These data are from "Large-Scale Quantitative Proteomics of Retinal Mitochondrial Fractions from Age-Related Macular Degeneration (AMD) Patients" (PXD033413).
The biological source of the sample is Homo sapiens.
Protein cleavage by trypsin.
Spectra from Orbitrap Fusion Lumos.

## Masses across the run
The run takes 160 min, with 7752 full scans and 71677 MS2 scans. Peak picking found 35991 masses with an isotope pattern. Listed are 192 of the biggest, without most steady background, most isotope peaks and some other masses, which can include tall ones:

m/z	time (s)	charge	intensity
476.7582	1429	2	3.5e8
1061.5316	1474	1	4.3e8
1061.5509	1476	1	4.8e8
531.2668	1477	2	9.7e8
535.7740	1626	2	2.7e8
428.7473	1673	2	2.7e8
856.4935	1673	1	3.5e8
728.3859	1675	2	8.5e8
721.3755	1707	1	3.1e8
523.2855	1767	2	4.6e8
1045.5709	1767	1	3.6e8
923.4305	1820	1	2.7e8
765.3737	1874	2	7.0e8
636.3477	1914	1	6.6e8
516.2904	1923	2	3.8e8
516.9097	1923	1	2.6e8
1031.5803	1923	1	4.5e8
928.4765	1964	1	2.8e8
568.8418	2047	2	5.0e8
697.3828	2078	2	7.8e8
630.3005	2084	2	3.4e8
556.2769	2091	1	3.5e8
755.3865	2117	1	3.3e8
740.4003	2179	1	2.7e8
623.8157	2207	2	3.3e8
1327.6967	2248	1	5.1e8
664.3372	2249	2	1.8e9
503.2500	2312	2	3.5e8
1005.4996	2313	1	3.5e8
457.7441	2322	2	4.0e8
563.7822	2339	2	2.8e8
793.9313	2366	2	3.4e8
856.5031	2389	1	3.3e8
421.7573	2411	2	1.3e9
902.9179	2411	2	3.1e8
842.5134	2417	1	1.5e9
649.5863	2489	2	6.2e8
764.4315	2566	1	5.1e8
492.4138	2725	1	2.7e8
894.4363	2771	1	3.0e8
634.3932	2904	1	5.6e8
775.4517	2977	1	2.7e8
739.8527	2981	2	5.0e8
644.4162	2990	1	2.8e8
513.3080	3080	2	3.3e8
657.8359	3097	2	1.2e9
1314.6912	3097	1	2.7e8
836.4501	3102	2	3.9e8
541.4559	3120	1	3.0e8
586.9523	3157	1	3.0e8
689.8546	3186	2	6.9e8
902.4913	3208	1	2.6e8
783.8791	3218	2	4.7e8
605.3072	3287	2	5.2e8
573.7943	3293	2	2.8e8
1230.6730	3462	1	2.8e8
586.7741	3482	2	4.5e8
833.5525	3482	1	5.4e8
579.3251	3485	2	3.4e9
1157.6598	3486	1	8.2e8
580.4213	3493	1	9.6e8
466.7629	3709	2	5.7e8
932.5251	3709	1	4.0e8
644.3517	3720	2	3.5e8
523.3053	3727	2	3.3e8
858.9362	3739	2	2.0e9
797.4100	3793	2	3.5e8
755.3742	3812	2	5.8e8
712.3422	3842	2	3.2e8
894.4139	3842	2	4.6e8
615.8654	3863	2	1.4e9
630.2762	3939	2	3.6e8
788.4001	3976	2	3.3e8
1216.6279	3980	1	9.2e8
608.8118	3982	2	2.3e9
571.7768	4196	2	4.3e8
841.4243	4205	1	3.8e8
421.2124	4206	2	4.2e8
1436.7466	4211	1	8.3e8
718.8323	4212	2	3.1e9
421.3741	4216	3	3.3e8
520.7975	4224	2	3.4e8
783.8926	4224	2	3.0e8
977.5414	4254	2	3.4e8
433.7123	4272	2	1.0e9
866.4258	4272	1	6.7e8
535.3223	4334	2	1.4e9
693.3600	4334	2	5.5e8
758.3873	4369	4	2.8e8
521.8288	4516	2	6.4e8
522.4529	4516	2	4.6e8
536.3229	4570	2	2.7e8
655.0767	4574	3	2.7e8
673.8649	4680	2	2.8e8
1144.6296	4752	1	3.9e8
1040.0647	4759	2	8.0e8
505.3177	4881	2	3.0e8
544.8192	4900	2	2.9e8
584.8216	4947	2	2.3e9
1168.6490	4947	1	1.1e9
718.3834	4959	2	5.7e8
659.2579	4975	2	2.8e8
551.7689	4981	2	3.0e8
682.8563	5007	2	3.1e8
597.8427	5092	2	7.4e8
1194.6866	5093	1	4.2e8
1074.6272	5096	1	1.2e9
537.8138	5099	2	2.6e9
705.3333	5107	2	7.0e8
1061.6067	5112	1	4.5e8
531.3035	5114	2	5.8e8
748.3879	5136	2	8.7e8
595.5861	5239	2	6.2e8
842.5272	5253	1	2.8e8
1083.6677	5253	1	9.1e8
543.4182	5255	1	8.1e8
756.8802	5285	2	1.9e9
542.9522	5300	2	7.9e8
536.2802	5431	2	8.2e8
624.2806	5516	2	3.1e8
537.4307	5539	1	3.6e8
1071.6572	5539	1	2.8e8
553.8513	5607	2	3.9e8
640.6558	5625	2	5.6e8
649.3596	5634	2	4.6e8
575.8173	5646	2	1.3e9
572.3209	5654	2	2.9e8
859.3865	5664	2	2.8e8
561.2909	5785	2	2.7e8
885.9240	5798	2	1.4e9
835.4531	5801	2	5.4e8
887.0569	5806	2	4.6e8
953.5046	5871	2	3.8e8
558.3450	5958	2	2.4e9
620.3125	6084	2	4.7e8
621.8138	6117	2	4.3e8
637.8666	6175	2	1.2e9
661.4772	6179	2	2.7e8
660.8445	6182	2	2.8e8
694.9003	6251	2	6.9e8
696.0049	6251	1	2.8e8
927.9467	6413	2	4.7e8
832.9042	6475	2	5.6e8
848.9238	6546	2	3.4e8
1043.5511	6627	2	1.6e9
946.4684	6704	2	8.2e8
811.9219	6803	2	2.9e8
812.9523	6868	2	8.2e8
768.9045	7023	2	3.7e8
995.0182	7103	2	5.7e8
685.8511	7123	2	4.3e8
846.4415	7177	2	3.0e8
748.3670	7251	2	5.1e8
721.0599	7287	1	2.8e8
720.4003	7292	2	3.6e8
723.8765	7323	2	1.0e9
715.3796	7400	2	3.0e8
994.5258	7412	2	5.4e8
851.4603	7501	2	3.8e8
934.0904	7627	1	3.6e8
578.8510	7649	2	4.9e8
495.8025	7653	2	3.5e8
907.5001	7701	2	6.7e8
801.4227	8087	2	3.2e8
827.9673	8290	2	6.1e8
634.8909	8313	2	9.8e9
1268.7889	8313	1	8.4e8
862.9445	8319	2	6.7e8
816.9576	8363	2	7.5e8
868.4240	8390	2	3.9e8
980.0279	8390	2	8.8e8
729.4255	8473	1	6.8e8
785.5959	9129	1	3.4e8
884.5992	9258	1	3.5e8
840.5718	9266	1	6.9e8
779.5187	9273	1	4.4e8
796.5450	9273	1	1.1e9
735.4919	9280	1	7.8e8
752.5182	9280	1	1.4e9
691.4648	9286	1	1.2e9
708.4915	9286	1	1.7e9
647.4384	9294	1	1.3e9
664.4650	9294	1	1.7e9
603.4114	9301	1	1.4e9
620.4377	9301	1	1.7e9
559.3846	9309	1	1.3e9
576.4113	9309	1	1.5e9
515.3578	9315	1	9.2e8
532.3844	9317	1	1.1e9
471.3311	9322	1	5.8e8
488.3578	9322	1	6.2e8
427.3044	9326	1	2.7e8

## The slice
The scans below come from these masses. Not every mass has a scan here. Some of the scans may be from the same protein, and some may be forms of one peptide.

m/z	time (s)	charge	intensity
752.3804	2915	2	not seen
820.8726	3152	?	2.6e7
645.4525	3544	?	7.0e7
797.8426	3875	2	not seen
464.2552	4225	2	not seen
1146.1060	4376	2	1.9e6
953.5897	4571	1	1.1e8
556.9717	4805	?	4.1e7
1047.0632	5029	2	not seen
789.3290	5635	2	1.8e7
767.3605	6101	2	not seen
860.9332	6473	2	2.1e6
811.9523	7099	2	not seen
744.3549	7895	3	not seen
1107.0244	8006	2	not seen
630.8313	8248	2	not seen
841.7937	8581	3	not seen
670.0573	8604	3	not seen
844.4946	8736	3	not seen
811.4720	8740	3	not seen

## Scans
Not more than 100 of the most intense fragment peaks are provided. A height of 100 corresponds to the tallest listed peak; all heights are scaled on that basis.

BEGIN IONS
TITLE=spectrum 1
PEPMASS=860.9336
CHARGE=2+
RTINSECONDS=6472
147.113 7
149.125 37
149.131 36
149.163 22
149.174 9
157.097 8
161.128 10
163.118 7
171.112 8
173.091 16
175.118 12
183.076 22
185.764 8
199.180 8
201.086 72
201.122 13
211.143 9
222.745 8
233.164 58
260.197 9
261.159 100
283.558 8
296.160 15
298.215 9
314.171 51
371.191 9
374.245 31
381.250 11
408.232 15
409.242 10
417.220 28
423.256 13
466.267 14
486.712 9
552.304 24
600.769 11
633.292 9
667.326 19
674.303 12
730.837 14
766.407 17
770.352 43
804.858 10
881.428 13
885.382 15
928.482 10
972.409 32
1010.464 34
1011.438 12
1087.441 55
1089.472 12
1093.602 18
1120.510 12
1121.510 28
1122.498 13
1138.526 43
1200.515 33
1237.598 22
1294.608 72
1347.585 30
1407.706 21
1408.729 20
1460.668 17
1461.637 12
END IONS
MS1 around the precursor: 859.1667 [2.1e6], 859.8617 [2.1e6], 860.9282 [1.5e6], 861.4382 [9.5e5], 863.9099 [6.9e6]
Peak annotations: no assignments
Proposed peptide: no reliable match

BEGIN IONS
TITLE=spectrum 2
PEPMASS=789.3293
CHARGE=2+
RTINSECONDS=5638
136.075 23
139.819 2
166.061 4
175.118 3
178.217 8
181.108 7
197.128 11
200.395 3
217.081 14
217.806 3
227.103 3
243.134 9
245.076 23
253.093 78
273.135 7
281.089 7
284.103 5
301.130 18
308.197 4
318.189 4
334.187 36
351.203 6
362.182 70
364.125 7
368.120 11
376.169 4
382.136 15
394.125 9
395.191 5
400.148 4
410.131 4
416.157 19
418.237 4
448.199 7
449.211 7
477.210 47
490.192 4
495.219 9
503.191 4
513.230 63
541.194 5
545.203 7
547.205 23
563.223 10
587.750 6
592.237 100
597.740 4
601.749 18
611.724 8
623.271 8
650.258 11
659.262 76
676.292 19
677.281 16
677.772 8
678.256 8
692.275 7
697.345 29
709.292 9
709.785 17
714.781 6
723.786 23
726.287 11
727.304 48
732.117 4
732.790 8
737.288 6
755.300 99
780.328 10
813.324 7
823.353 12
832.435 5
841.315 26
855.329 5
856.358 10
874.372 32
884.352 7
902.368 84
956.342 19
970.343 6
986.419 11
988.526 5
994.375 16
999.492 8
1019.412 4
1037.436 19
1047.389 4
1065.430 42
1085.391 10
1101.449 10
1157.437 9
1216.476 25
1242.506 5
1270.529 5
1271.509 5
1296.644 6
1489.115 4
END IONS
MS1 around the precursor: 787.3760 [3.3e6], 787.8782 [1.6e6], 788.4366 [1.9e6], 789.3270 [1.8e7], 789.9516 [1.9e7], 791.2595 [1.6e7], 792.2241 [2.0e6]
Peak annotations: 136.075 imm Y, 197.128 a2, 217.081 internal-DE-28, 243.134 y2-18, 245.076 internal-DE, 253.093 internal-HD, 273.135 internal-YH-28, 301.130 internal-YH, 334.187 a3, 362.182 b3, 364.125 internal-HDE-18, 368.120 internal-HDD, 376.169 y3, 382.136 internal-HDE, 394.125 internal-DDY, 416.157 internal-YHD, 448.199 internal-FYH, 449.211 a4, 477.210 b4, 495.219 y4-18, 513.230 y4, 541.194 internal-DDYF, 545.203 internal-YHDE, 563.223 internal-FYHD, 592.237 b5, 601.749 b9^2, 650.258 b10-18^2, 659.262 b10^2, 676.292 y5, 714.781 b11-18^2, 723.786 b11^2, 727.304 a6, 737.288 b6-18, 755.300 b6, 780.328 precursor-18^2, 823.353 y6, 874.372 a7, 884.352 b7-18, 902.368 b7, 986.419 y7, 1037.436 a8, 1065.430 b8, 1101.449 y8, 1216.476 y9
Proposed peptide: (pyro)-QLHDDYFYHDEL (near certain)

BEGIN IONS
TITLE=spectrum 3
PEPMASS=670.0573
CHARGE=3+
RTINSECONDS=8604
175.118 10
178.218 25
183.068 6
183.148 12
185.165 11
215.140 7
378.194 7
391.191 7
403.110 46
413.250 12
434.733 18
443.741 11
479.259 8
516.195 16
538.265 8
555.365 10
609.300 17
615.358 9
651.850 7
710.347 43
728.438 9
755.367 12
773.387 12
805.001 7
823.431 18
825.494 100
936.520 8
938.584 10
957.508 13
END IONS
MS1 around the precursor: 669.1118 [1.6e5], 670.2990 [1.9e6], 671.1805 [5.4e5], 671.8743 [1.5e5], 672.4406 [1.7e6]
Peak annotations: 175.118 y1, 413.250 y7^2, 615.358 y5, 728.438 y6, 773.387 b8, 825.494 y7, 938.584 y8, 957.508 b10
Proposed peptide: TM(ox)GPIGVTLALLPLLQQAR (very likely)

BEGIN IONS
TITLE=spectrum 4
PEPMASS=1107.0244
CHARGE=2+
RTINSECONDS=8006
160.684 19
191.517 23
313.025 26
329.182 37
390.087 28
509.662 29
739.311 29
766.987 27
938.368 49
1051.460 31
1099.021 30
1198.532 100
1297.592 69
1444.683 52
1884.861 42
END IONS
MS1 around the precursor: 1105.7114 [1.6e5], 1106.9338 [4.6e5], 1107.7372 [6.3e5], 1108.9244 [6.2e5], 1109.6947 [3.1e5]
Peak annotations: 329.182 b3, 938.368 y9, 1051.460 y10, 1198.532 y11, 1297.592 y12, 1444.683 y13, 1884.861 y18
Proposed peptide: QSLPASNAFVFITGC(cam)D(-h2o)SGFGR (long shot); else QSLPASNAFVFIT(-h2o)GC(cam)DSGFGR (long shot); else QSLPASNAFVFITGC(cam)DS(-h2o)GFGR (long shot)

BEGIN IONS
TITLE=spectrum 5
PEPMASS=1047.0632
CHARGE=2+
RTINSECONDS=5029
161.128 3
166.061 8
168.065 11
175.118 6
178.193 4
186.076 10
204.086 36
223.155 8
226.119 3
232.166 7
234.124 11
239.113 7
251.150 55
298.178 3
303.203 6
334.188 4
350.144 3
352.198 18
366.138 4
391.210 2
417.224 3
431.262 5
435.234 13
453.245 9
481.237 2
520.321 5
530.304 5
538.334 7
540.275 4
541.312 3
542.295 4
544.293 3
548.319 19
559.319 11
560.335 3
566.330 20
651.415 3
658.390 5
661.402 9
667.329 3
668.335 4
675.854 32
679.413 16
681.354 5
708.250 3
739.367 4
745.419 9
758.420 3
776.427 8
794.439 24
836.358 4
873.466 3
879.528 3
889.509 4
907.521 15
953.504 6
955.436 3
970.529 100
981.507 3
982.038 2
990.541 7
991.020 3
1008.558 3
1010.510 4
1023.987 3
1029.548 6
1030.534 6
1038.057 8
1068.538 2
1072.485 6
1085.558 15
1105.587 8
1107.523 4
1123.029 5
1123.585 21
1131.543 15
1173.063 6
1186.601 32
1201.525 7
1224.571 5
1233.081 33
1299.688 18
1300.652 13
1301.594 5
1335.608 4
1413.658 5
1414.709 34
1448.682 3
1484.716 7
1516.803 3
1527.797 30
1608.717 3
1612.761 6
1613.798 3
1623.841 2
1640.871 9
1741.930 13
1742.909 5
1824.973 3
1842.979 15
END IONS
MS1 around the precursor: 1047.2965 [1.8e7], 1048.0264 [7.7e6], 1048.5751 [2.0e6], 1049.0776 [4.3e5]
Peak annotations: no assignments
Proposed peptide: no peptide assigned

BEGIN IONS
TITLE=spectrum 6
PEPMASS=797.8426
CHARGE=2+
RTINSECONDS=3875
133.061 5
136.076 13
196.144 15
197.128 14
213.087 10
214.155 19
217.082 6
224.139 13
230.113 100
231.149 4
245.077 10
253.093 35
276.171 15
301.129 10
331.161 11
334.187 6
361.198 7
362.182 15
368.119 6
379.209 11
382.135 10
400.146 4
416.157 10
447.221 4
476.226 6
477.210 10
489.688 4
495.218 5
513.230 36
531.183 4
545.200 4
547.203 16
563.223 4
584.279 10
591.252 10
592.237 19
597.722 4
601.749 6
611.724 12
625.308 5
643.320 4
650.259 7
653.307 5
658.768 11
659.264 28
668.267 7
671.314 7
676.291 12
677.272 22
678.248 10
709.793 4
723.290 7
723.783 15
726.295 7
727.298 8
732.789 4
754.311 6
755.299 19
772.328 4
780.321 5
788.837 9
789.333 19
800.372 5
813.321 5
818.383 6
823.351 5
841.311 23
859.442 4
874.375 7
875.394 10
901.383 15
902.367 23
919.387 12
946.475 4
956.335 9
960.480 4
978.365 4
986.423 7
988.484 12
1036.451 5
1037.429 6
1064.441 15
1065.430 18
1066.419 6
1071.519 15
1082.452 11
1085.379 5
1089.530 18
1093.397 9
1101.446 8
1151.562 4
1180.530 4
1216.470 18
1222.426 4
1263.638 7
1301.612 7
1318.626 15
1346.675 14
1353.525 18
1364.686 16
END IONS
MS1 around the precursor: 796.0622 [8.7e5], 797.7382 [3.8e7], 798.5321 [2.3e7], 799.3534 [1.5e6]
Compared with scan 2, the neutral mass is about 17.03 Da heavier. Shared peaks include scan 2's y4, y5, y6, y7, y8 and y9. Moved by the same mass: scan 2's b3 to 379.209, b6 to 772.328, b7 to 919.387, b8 to 1082.452.
Peak annotations: 136.076 imm Y, 214.155 a2, 217.082 internal-DE-28, 224.139 b2-18, 245.077 internal-DE, 253.093 internal-HD, 301.129 internal-YH, 361.198 b3-18, 362.182 b3-17, 368.119 internal-HDD, 379.209 b3, 382.135 internal-HDE, 416.157 internal-YHD, 476.226 b4-18, 477.210 b4-17, 495.218 y4-18, 513.230 y4, 531.183 internal-HDDY, 545.200 internal-YHDE, 563.223 internal-FYHD, 591.252 b5-18, 592.237 b5-17, 601.749 b9-17^2, 658.768 b10-18^2, 659.264 b10-17^2, 668.267 y10-18^2, 676.291 y5, 677.272 y10^2, 723.290 b11-18^2, 723.783 b11-17^2, 754.311 b6-18, 755.299 b6-17, 772.328 b6, 788.837 precursor-18^2, 789.333 precursor-17^2, 823.351 y6, 901.383 b7-18, 902.367 b7-17, 919.387 b7, 986.423 y7, 1064.441 b8-18, 1065.430 b8-17, 1082.452 b8, 1101.446 y8, 1216.470 y9, 1353.525 y10
Proposed peptide: QLHDDYFYHDEL (near certain)

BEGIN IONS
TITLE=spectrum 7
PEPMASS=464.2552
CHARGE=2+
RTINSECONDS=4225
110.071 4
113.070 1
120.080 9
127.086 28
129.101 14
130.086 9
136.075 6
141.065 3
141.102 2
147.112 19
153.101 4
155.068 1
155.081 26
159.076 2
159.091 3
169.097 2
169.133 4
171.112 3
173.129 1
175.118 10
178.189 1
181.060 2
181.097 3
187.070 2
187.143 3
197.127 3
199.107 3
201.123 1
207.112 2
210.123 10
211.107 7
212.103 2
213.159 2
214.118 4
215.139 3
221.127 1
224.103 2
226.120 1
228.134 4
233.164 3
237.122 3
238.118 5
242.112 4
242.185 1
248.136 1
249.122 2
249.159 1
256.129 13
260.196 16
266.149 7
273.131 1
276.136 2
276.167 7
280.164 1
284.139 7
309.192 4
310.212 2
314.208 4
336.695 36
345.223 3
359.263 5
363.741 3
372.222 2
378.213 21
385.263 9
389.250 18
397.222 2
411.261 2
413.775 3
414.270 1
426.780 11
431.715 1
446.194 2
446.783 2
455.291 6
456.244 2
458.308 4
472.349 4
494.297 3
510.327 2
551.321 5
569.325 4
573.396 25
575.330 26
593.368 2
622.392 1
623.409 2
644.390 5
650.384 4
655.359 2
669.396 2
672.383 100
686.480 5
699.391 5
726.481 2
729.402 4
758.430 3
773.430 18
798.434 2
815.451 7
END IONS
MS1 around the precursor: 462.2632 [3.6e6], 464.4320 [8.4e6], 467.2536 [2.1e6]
Peak annotations: 127.086 a2, 155.081 b2, 159.091 imm W, 171.112 internal-PT-28, 175.118 y1, 181.097 internal-PT-18, 187.143 internal-LT-28, 197.127 internal-LT-18, 199.107 internal-PT, 215.139 internal-LT, 228.134 a3, 238.118 b3-18, 256.129 b3, 276.167 y2, 284.139 internal-PW, 336.695 y5^2, 372.222 y3-17, 378.213 y6-18^2, 389.250 y3, 397.222 internal-PWL, 575.330 y4, 655.359 y5-17, 672.383 y5, 773.430 y6
Proposed peptide: GPTPWLTR (near certain)

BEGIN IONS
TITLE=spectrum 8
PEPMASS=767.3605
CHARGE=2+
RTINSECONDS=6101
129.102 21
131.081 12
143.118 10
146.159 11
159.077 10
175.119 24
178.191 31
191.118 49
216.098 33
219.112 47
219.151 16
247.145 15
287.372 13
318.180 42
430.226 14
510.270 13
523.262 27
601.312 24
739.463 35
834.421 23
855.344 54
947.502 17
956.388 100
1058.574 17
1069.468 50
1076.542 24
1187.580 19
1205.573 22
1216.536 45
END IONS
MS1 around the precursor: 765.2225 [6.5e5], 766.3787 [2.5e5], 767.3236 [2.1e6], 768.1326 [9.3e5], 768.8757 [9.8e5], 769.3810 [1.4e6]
Peak annotations: 131.081 internal-TG-28, 159.077 internal-TG, 175.119 y1, 191.118 a2, 219.112 b2, 219.151 internal-FV-28, 247.145 internal-FV, 318.180 b3, 523.262 y5, 855.344 y8, 956.388 y9, 1069.468 y10, 1216.536 y11
Proposed peptide: AFVFITGC(cam)DSGFGR (near certain)

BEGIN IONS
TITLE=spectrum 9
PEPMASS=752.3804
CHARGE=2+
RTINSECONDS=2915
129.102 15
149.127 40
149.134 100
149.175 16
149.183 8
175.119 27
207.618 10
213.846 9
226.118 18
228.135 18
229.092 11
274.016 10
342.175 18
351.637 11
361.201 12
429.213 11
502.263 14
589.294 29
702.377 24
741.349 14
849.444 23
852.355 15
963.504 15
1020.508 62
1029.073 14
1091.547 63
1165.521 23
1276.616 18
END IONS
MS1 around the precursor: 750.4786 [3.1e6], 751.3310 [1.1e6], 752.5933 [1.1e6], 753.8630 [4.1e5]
Peak annotations: 175.119 y1, 228.135 b2, 229.092 internal-NN, 342.175 b3, 502.263 y4, 589.294 y5, 702.377 y6, 849.444 y7, 1020.508 y9, 1091.547 y10, 1276.616 y12
Proposed peptide: INNAAGNFISPTER (near certain)

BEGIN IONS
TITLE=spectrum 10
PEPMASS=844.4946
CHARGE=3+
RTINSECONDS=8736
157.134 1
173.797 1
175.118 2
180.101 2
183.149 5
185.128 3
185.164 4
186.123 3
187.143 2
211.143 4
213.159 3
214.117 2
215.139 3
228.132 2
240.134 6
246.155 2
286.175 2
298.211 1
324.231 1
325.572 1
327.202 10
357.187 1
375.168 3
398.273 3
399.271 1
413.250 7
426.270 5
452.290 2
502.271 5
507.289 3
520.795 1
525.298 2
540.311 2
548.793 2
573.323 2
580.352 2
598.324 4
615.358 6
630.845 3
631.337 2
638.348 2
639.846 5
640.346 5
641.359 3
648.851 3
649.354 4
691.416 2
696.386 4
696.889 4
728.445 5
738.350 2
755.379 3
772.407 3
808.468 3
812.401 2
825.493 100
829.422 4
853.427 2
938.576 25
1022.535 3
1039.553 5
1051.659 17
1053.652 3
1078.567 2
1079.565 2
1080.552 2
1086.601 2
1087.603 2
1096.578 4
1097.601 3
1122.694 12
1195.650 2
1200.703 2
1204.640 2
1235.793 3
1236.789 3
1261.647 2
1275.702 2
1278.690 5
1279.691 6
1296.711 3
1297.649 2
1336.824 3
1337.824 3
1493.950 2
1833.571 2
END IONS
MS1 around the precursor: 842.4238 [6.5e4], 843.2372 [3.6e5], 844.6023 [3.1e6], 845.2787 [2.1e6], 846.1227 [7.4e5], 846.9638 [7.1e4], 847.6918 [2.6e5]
Relative to scan 3, this peptide measures about 523.31 Da heavier. The peaks in common include that scan's y1, y5, y6, y7, y7^2 and y8. Moved by the same mass: scan 3's b8 to 1296.711 (b13 here).
Peak annotations: 157.134 internal-LA-28, 175.118 y1, 183.149 internal-PI-28, 185.128 internal-LA, 185.164 a2, 186.123 internal-NV-28, 187.143 internal-TL-28, 211.143 internal-PI, 213.159 b2, 214.117 internal-NV, 215.139 internal-TL, 228.132 internal-LN, 246.155 y2, 286.175 internal-TLA, 298.211 internal-LAL, 327.202 b3, 357.187 y3-17, 398.273 a4, 413.250 y7^2, 426.270 b4, 502.271 y4, 540.311 b5, 598.324 y5-17, 615.358 y5, 641.359 b6, 728.445 y6, 755.379 b7-17, 772.407 b7, 808.468 y7-17, 812.401 b8-17, 825.493 y7, 829.422 b8, 938.576 y8, 1022.535 b10-17, 1039.553 b10, 1051.659 y9, 1078.567 b11-18, 1079.565 b11-17, 1096.578 b11, 1122.694 y10, 1195.650 b12, 1235.793 y11, 1236.789 y11 M+1, 1278.690 b13-18, 1279.691 b13-18 M+1, 1296.711 b13, 1336.824 y12, 1337.824 y12 M+1
Proposed peptide: VLNVNTMGPIGVTLALLPLLQQAR (near certain)

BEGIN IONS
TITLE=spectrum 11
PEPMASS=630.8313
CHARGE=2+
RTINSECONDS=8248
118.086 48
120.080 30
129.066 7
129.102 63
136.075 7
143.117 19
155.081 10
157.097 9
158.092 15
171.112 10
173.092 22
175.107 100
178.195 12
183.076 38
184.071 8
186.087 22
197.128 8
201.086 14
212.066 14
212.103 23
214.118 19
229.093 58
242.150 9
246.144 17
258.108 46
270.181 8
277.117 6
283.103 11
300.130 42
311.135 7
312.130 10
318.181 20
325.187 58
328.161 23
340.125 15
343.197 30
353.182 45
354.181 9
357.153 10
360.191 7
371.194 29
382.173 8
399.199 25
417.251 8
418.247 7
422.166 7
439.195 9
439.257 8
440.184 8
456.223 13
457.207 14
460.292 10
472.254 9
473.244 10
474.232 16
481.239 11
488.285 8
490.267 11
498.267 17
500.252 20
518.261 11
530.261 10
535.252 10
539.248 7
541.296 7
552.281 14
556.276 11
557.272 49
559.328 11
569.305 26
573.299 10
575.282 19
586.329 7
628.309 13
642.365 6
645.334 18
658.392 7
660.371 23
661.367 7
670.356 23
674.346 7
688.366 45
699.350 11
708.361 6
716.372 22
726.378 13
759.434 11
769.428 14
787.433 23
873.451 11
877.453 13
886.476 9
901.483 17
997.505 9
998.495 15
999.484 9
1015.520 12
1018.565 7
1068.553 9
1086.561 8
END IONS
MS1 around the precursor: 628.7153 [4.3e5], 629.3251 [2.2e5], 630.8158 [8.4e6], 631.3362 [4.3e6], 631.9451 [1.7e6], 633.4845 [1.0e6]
Peak annotations: 118.086 y1, 120.080 imm F, 129.066 internal-AG, 143.117 internal-GL-28, 157.097 y2-18, 158.092 internal-NA-28, 171.112 internal-GL, 173.092 a2, 175.107 y2, 183.076 b2-18, 186.087 internal-NA, 201.086 b2, 214.118 internal-VN, 229.093 internal-NN, 242.150 internal-AGL, 246.144 y3, 258.108 b3, 270.181 internal-GLV, 300.130 internal-NNA, 318.181 internal-GLF, 328.161 internal-VNN, 343.197 a4, 353.182 b4-18, 357.153 internal-NNAG, 360.191 y4, 371.194 b4, 399.199 internal-VNNA, 417.251 internal-FGLV, 457.207 y5-17, 474.232 y5, 490.267 a5, 500.252 b5-18, 518.261 b5, 556.276 y6-17, 557.272 b6-18, 573.299 y6, 575.282 b6, 660.371 a7, 670.356 b7-18, 688.366 b7, 726.378 y8-17, 759.434 a8, 769.428 b8-18, 787.433 b8, 873.451 y9-17, 901.483 b9, 997.505 b10-18, 998.495 b10-17, 1015.520 b10, 1068.553 b11-18, 1086.561 b11
Proposed peptide: EAGLFGLVNNAGV (near certain)

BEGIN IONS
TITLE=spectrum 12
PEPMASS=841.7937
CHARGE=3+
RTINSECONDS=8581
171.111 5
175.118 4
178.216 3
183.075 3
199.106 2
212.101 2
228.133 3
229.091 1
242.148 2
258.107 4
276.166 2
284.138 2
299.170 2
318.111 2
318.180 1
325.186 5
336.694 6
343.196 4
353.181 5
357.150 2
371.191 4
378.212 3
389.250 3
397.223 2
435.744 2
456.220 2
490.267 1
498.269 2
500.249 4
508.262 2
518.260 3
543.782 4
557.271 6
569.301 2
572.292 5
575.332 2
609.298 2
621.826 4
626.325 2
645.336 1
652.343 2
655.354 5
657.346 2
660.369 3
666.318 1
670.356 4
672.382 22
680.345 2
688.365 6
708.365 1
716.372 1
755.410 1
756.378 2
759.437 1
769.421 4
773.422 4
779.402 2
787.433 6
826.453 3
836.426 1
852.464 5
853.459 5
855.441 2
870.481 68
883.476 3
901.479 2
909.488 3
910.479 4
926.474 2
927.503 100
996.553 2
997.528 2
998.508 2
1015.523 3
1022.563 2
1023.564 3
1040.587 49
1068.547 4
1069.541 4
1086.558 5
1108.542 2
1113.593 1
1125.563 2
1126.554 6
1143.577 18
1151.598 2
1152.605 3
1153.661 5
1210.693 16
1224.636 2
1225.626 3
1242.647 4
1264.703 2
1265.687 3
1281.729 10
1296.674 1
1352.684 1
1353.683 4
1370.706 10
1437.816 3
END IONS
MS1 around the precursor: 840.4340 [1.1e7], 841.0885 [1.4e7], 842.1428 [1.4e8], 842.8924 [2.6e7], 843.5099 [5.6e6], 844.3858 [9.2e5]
Compared with scan 11, the neutral mass is about 1262.71 Da heavier. The peaks in common include scan 11's b3, b4, b5, b7, b8, b9, b10 and b11. Shifted by that mass: that scan's y2 to 1437.816 (y14 here).
Peak annotations: 171.111 internal-GL, 175.118 y1, 183.075 b2-18, 199.106 internal-PT, 228.133 internal-AGV, 229.091 internal-NN, 242.148 internal-AGL, 258.107 b3, 276.166 y2, 284.138 internal-PW, 299.170 internal-AGVA, 318.180 internal-GLF, 336.694 y5^2, 343.196 a4, 353.181 b4-18, 357.150 internal-NNAG, 371.191 b4, 378.212 y6-18^2, 389.250 y3, 397.223 internal-PWL, 435.744 y7^2, 490.267 a5, 498.269 internal-TPWL, 500.249 b5-18, 518.260 b5, 557.271 b6-18, 575.332 y4, 655.354 y5-17, 660.369 a7, 670.356 b7-18, 672.382 y5, 688.365 b7, 759.437 a8, 769.421 b8-18, 773.422 y6, 787.433 b8, 852.464 y7-18, 853.459 y7-17, 870.481 y7, 901.479 b9, 909.488 y8-18, 910.479 y8-17, 927.503 y8, 1015.523 b10, 1023.564 y9-17, 1040.587 y9, 1068.547 b11-18, 1069.541 b11-18 M+1, 1086.558 b11, 1125.563 b12-18, 1126.554 b12-17, 1143.577 b12, 1153.661 y10, 1210.693 y11, 1224.636 b13-18, 1225.626 b13-17, 1242.647 b13, 1264.703 y12-17, 1281.729 y12, 1352.684 b15-18, 1353.683 b15-17, 1370.706 b15, 1437.816 y14
Proposed peptide: EAGLFGLVNNAGVAGIIGPTPWLTR (near certain)

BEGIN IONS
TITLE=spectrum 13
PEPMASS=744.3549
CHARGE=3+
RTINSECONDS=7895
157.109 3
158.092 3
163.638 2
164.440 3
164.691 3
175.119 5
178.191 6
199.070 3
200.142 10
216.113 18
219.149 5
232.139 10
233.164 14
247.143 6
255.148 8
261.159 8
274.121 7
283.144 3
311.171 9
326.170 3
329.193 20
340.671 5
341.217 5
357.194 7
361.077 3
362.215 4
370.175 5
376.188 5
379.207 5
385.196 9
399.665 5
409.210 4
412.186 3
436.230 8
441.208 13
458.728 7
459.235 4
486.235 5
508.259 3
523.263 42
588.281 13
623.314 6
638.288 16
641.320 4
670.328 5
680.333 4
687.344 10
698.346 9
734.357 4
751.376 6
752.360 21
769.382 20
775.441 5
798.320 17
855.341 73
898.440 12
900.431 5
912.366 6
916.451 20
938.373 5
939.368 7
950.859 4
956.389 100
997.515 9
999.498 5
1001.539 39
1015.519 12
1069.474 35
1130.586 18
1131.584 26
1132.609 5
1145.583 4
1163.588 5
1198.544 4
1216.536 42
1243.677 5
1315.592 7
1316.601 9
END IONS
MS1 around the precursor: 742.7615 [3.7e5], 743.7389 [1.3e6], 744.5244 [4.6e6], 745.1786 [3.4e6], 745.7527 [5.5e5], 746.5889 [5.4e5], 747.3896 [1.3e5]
Against scan 8, the neutral mass is about 697.34 Da heavier. Recurring here: scan 8's y1, y5, y8, y9, y10 and y11. Moved by the same mass: scan 8's b2 to 916.451 (b9 here), b3 to 1015.519 (b10 here).
Peak annotations: 157.109 y1-18, 158.092 y1-17, 175.119 y1, 199.070 b2-17, 219.149 internal-FV-28, 232.139 y2, 233.164 internal-FI-28, 247.143 internal-FV, 261.159 internal-FI, 311.171 b3-18, 370.175 internal-PASN, 379.207 y3, 399.665 y7^2, 409.210 b4-17, 436.230 y4, 441.208 internal-PASNA, 523.263 y5, 588.281 internal-PASNAF, 638.288 y6, 680.333 b7-18, 698.346 b7, 751.376 b8-18, 752.360 b8-17, 769.382 b8, 798.320 y7, 855.341 y8, 898.440 b9-18, 916.451 b9, 938.373 y9-18, 939.368 y9-17, 956.389 y9, 997.515 b10-18, 1015.519 b10, 1069.474 y10, 1216.536 y11, 1315.592 y12, 1316.601 y12 M+1
Proposed peptide: QSLPASNAFVFITGC(cam)DSGFGR (near certain)

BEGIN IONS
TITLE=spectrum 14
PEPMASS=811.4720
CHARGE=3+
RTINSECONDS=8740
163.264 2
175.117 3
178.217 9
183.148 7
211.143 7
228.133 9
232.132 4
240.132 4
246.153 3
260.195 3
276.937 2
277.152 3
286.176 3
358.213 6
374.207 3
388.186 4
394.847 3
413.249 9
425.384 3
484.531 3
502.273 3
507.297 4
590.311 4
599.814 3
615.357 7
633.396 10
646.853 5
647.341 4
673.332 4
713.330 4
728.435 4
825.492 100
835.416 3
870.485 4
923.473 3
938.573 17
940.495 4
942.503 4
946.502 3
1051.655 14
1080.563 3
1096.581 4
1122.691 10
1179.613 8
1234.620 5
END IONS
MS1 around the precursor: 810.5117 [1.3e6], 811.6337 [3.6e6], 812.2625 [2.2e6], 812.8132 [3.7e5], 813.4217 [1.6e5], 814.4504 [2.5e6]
Against scan 10, the neutral mass is about 99.07 Da lighter. Shared peaks include that scan's y4, y5, y6, y7, y7^2, y8, y9 and y10. Moved by the same mass: scan 10's b3 to 228.133 (b2 here), b7 to 673.332 (b6 here), b10 to 940.495 (b9 here), b12 to 1096.581 (b11 here).
Peak annotations: 175.117 y1, 183.148 internal-PI-28, 211.143 internal-PI, 228.133 b2, 246.153 y2, 286.176 internal-TLA, 374.207 y3, 413.249 y7^2, 502.273 y4, 615.357 y5, 673.332 b6, 713.330 b7-17, 728.435 y6, 825.492 y7, 923.473 b9-17, 938.573 y8, 940.495 b9, 1051.655 y9, 1096.581 b11, 1122.691 y10, 1179.613 b12-18
Proposed peptide: LNVNTMGPIGVTLALLPLLQQAR (near certain)

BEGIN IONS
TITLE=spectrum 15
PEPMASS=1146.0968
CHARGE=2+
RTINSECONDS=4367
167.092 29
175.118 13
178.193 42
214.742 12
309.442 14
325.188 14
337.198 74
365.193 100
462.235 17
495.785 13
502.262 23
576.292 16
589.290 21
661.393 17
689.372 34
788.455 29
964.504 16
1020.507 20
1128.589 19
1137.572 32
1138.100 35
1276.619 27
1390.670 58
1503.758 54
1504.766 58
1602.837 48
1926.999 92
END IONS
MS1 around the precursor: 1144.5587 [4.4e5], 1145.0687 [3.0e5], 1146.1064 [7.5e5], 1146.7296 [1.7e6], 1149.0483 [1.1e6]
Relative to scan 9, the neutral mass is about 787.43 Da heavier. The peaks in common include that scan's y1, y4, y5, y9 and y12.
Peak annotations: 175.118 y1, 325.188 internal-PNI, 337.198 a4, 365.193 b4, 462.235 internal-NFIS, 502.262 y4, 576.292 b6, 589.290 y5, 689.372 b7, 788.455 b8, 1020.507 y9, 1137.572 precursor-17^2, 1276.619 y12, 1390.670 y13, 1503.758 y14, 1504.766 y14 M+1, 1602.837 y15, 1926.999 y18
Proposed peptide: VAGHPNIVINNAAGNFISPTER (very likely)

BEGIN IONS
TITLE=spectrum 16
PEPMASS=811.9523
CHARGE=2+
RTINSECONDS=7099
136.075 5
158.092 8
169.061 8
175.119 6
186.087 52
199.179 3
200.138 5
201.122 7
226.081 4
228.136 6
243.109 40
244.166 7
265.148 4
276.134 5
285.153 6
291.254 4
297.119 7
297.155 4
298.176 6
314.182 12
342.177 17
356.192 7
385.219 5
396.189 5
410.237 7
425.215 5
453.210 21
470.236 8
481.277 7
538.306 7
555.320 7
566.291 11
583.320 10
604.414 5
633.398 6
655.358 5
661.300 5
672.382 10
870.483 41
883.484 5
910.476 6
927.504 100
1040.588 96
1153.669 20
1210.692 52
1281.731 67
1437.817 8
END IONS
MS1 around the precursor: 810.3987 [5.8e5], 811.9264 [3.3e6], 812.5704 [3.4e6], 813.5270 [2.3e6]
Compared with scan 12, this peptide measures about 900.47 Da lighter. Recurring here: scan 12's y5, y7, y8, y9, y10, y11, y12 and y14. Moved by the same mass: scan 12's b11 to 186.087 (b2 here), b12 to 243.109 (b3 here), b13 to 342.177 (b4 here), b15 to 470.236 (b6 here).
Peak annotations: 158.092 a2, 169.061 b2-17, 175.119 y1, 186.087 b2, 226.081 b3-17, 228.136 internal-AGV, 243.109 b3, 285.153 internal-GVAG, 314.182 a4, 342.177 b4, 396.189 b5-17, 453.210 b6-17, 470.236 b6, 566.291 b7-17, 583.320 b7, 655.358 y5-17, 672.382 y5, 870.483 y7, 910.476 y8-17, 927.504 y8, 1040.588 y9, 1153.669 y10, 1210.692 y11, 1281.731 y12, 1437.817 y14
Proposed peptide: NAGVAGIIGPTPWLTR (near certain)

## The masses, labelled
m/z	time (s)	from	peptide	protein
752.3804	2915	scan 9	INNAAGNFISPTER	DECR1
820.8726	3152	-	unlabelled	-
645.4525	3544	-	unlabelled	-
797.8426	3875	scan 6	QLHDDYFYHDEL	RCN2
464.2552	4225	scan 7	GPTPWLTR	RDH5
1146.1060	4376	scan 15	VAGHPNIVINNAAGNFISPTER	DECR1
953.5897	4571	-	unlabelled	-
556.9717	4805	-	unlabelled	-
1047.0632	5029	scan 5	unlabelled	-
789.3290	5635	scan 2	(pyro)-QLHDDYFYHDEL	RCN2
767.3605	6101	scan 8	AFVFITGC(cam)DSGFGR	RDH5
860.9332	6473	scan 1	unlabelled	-
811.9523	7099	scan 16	NAGVAGIIGPTPWLTR	RDH5
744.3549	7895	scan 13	QSLPASNAFVFITGC(cam)DSGFGR	RDH5
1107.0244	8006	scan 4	QSLPASNAFVFITGC(cam)D(-h2o)SGFGR (only a guess)	RDH5, if the peptide is right
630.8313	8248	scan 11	EAGLFGLVNNAGV	RDH5
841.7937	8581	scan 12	EAGLFGLVNNAGVAGIIGPTPWLTR	RDH5
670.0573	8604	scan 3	TM(ox)GPIGVTLALLPLLQQAR	RDH5
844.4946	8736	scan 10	VLNVNTMGPIGVTLALLPLLQQAR	RDH5
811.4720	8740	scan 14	LNVNTMGPIGVTLALLPLLQQAR	RDH5

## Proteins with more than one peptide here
- Scans 3, 7, 8, 10, 11, 12, 13, 14 and 16: 9 peptides of Retinol dehydrogenase 5 (RDH5, Q92781). These scans cover residues 22-42, 102-126 and 132-155 of its 318 residues. Scan 4 may belong here too.
- Scans 9 and 15: 2 peptides of 2,4-dienoyl-CoA reductase [(3E)-enoyl-CoA-producing], mitochondrial (DECR1, Q16698). These scans cover residues 134-155 of its 335 residues.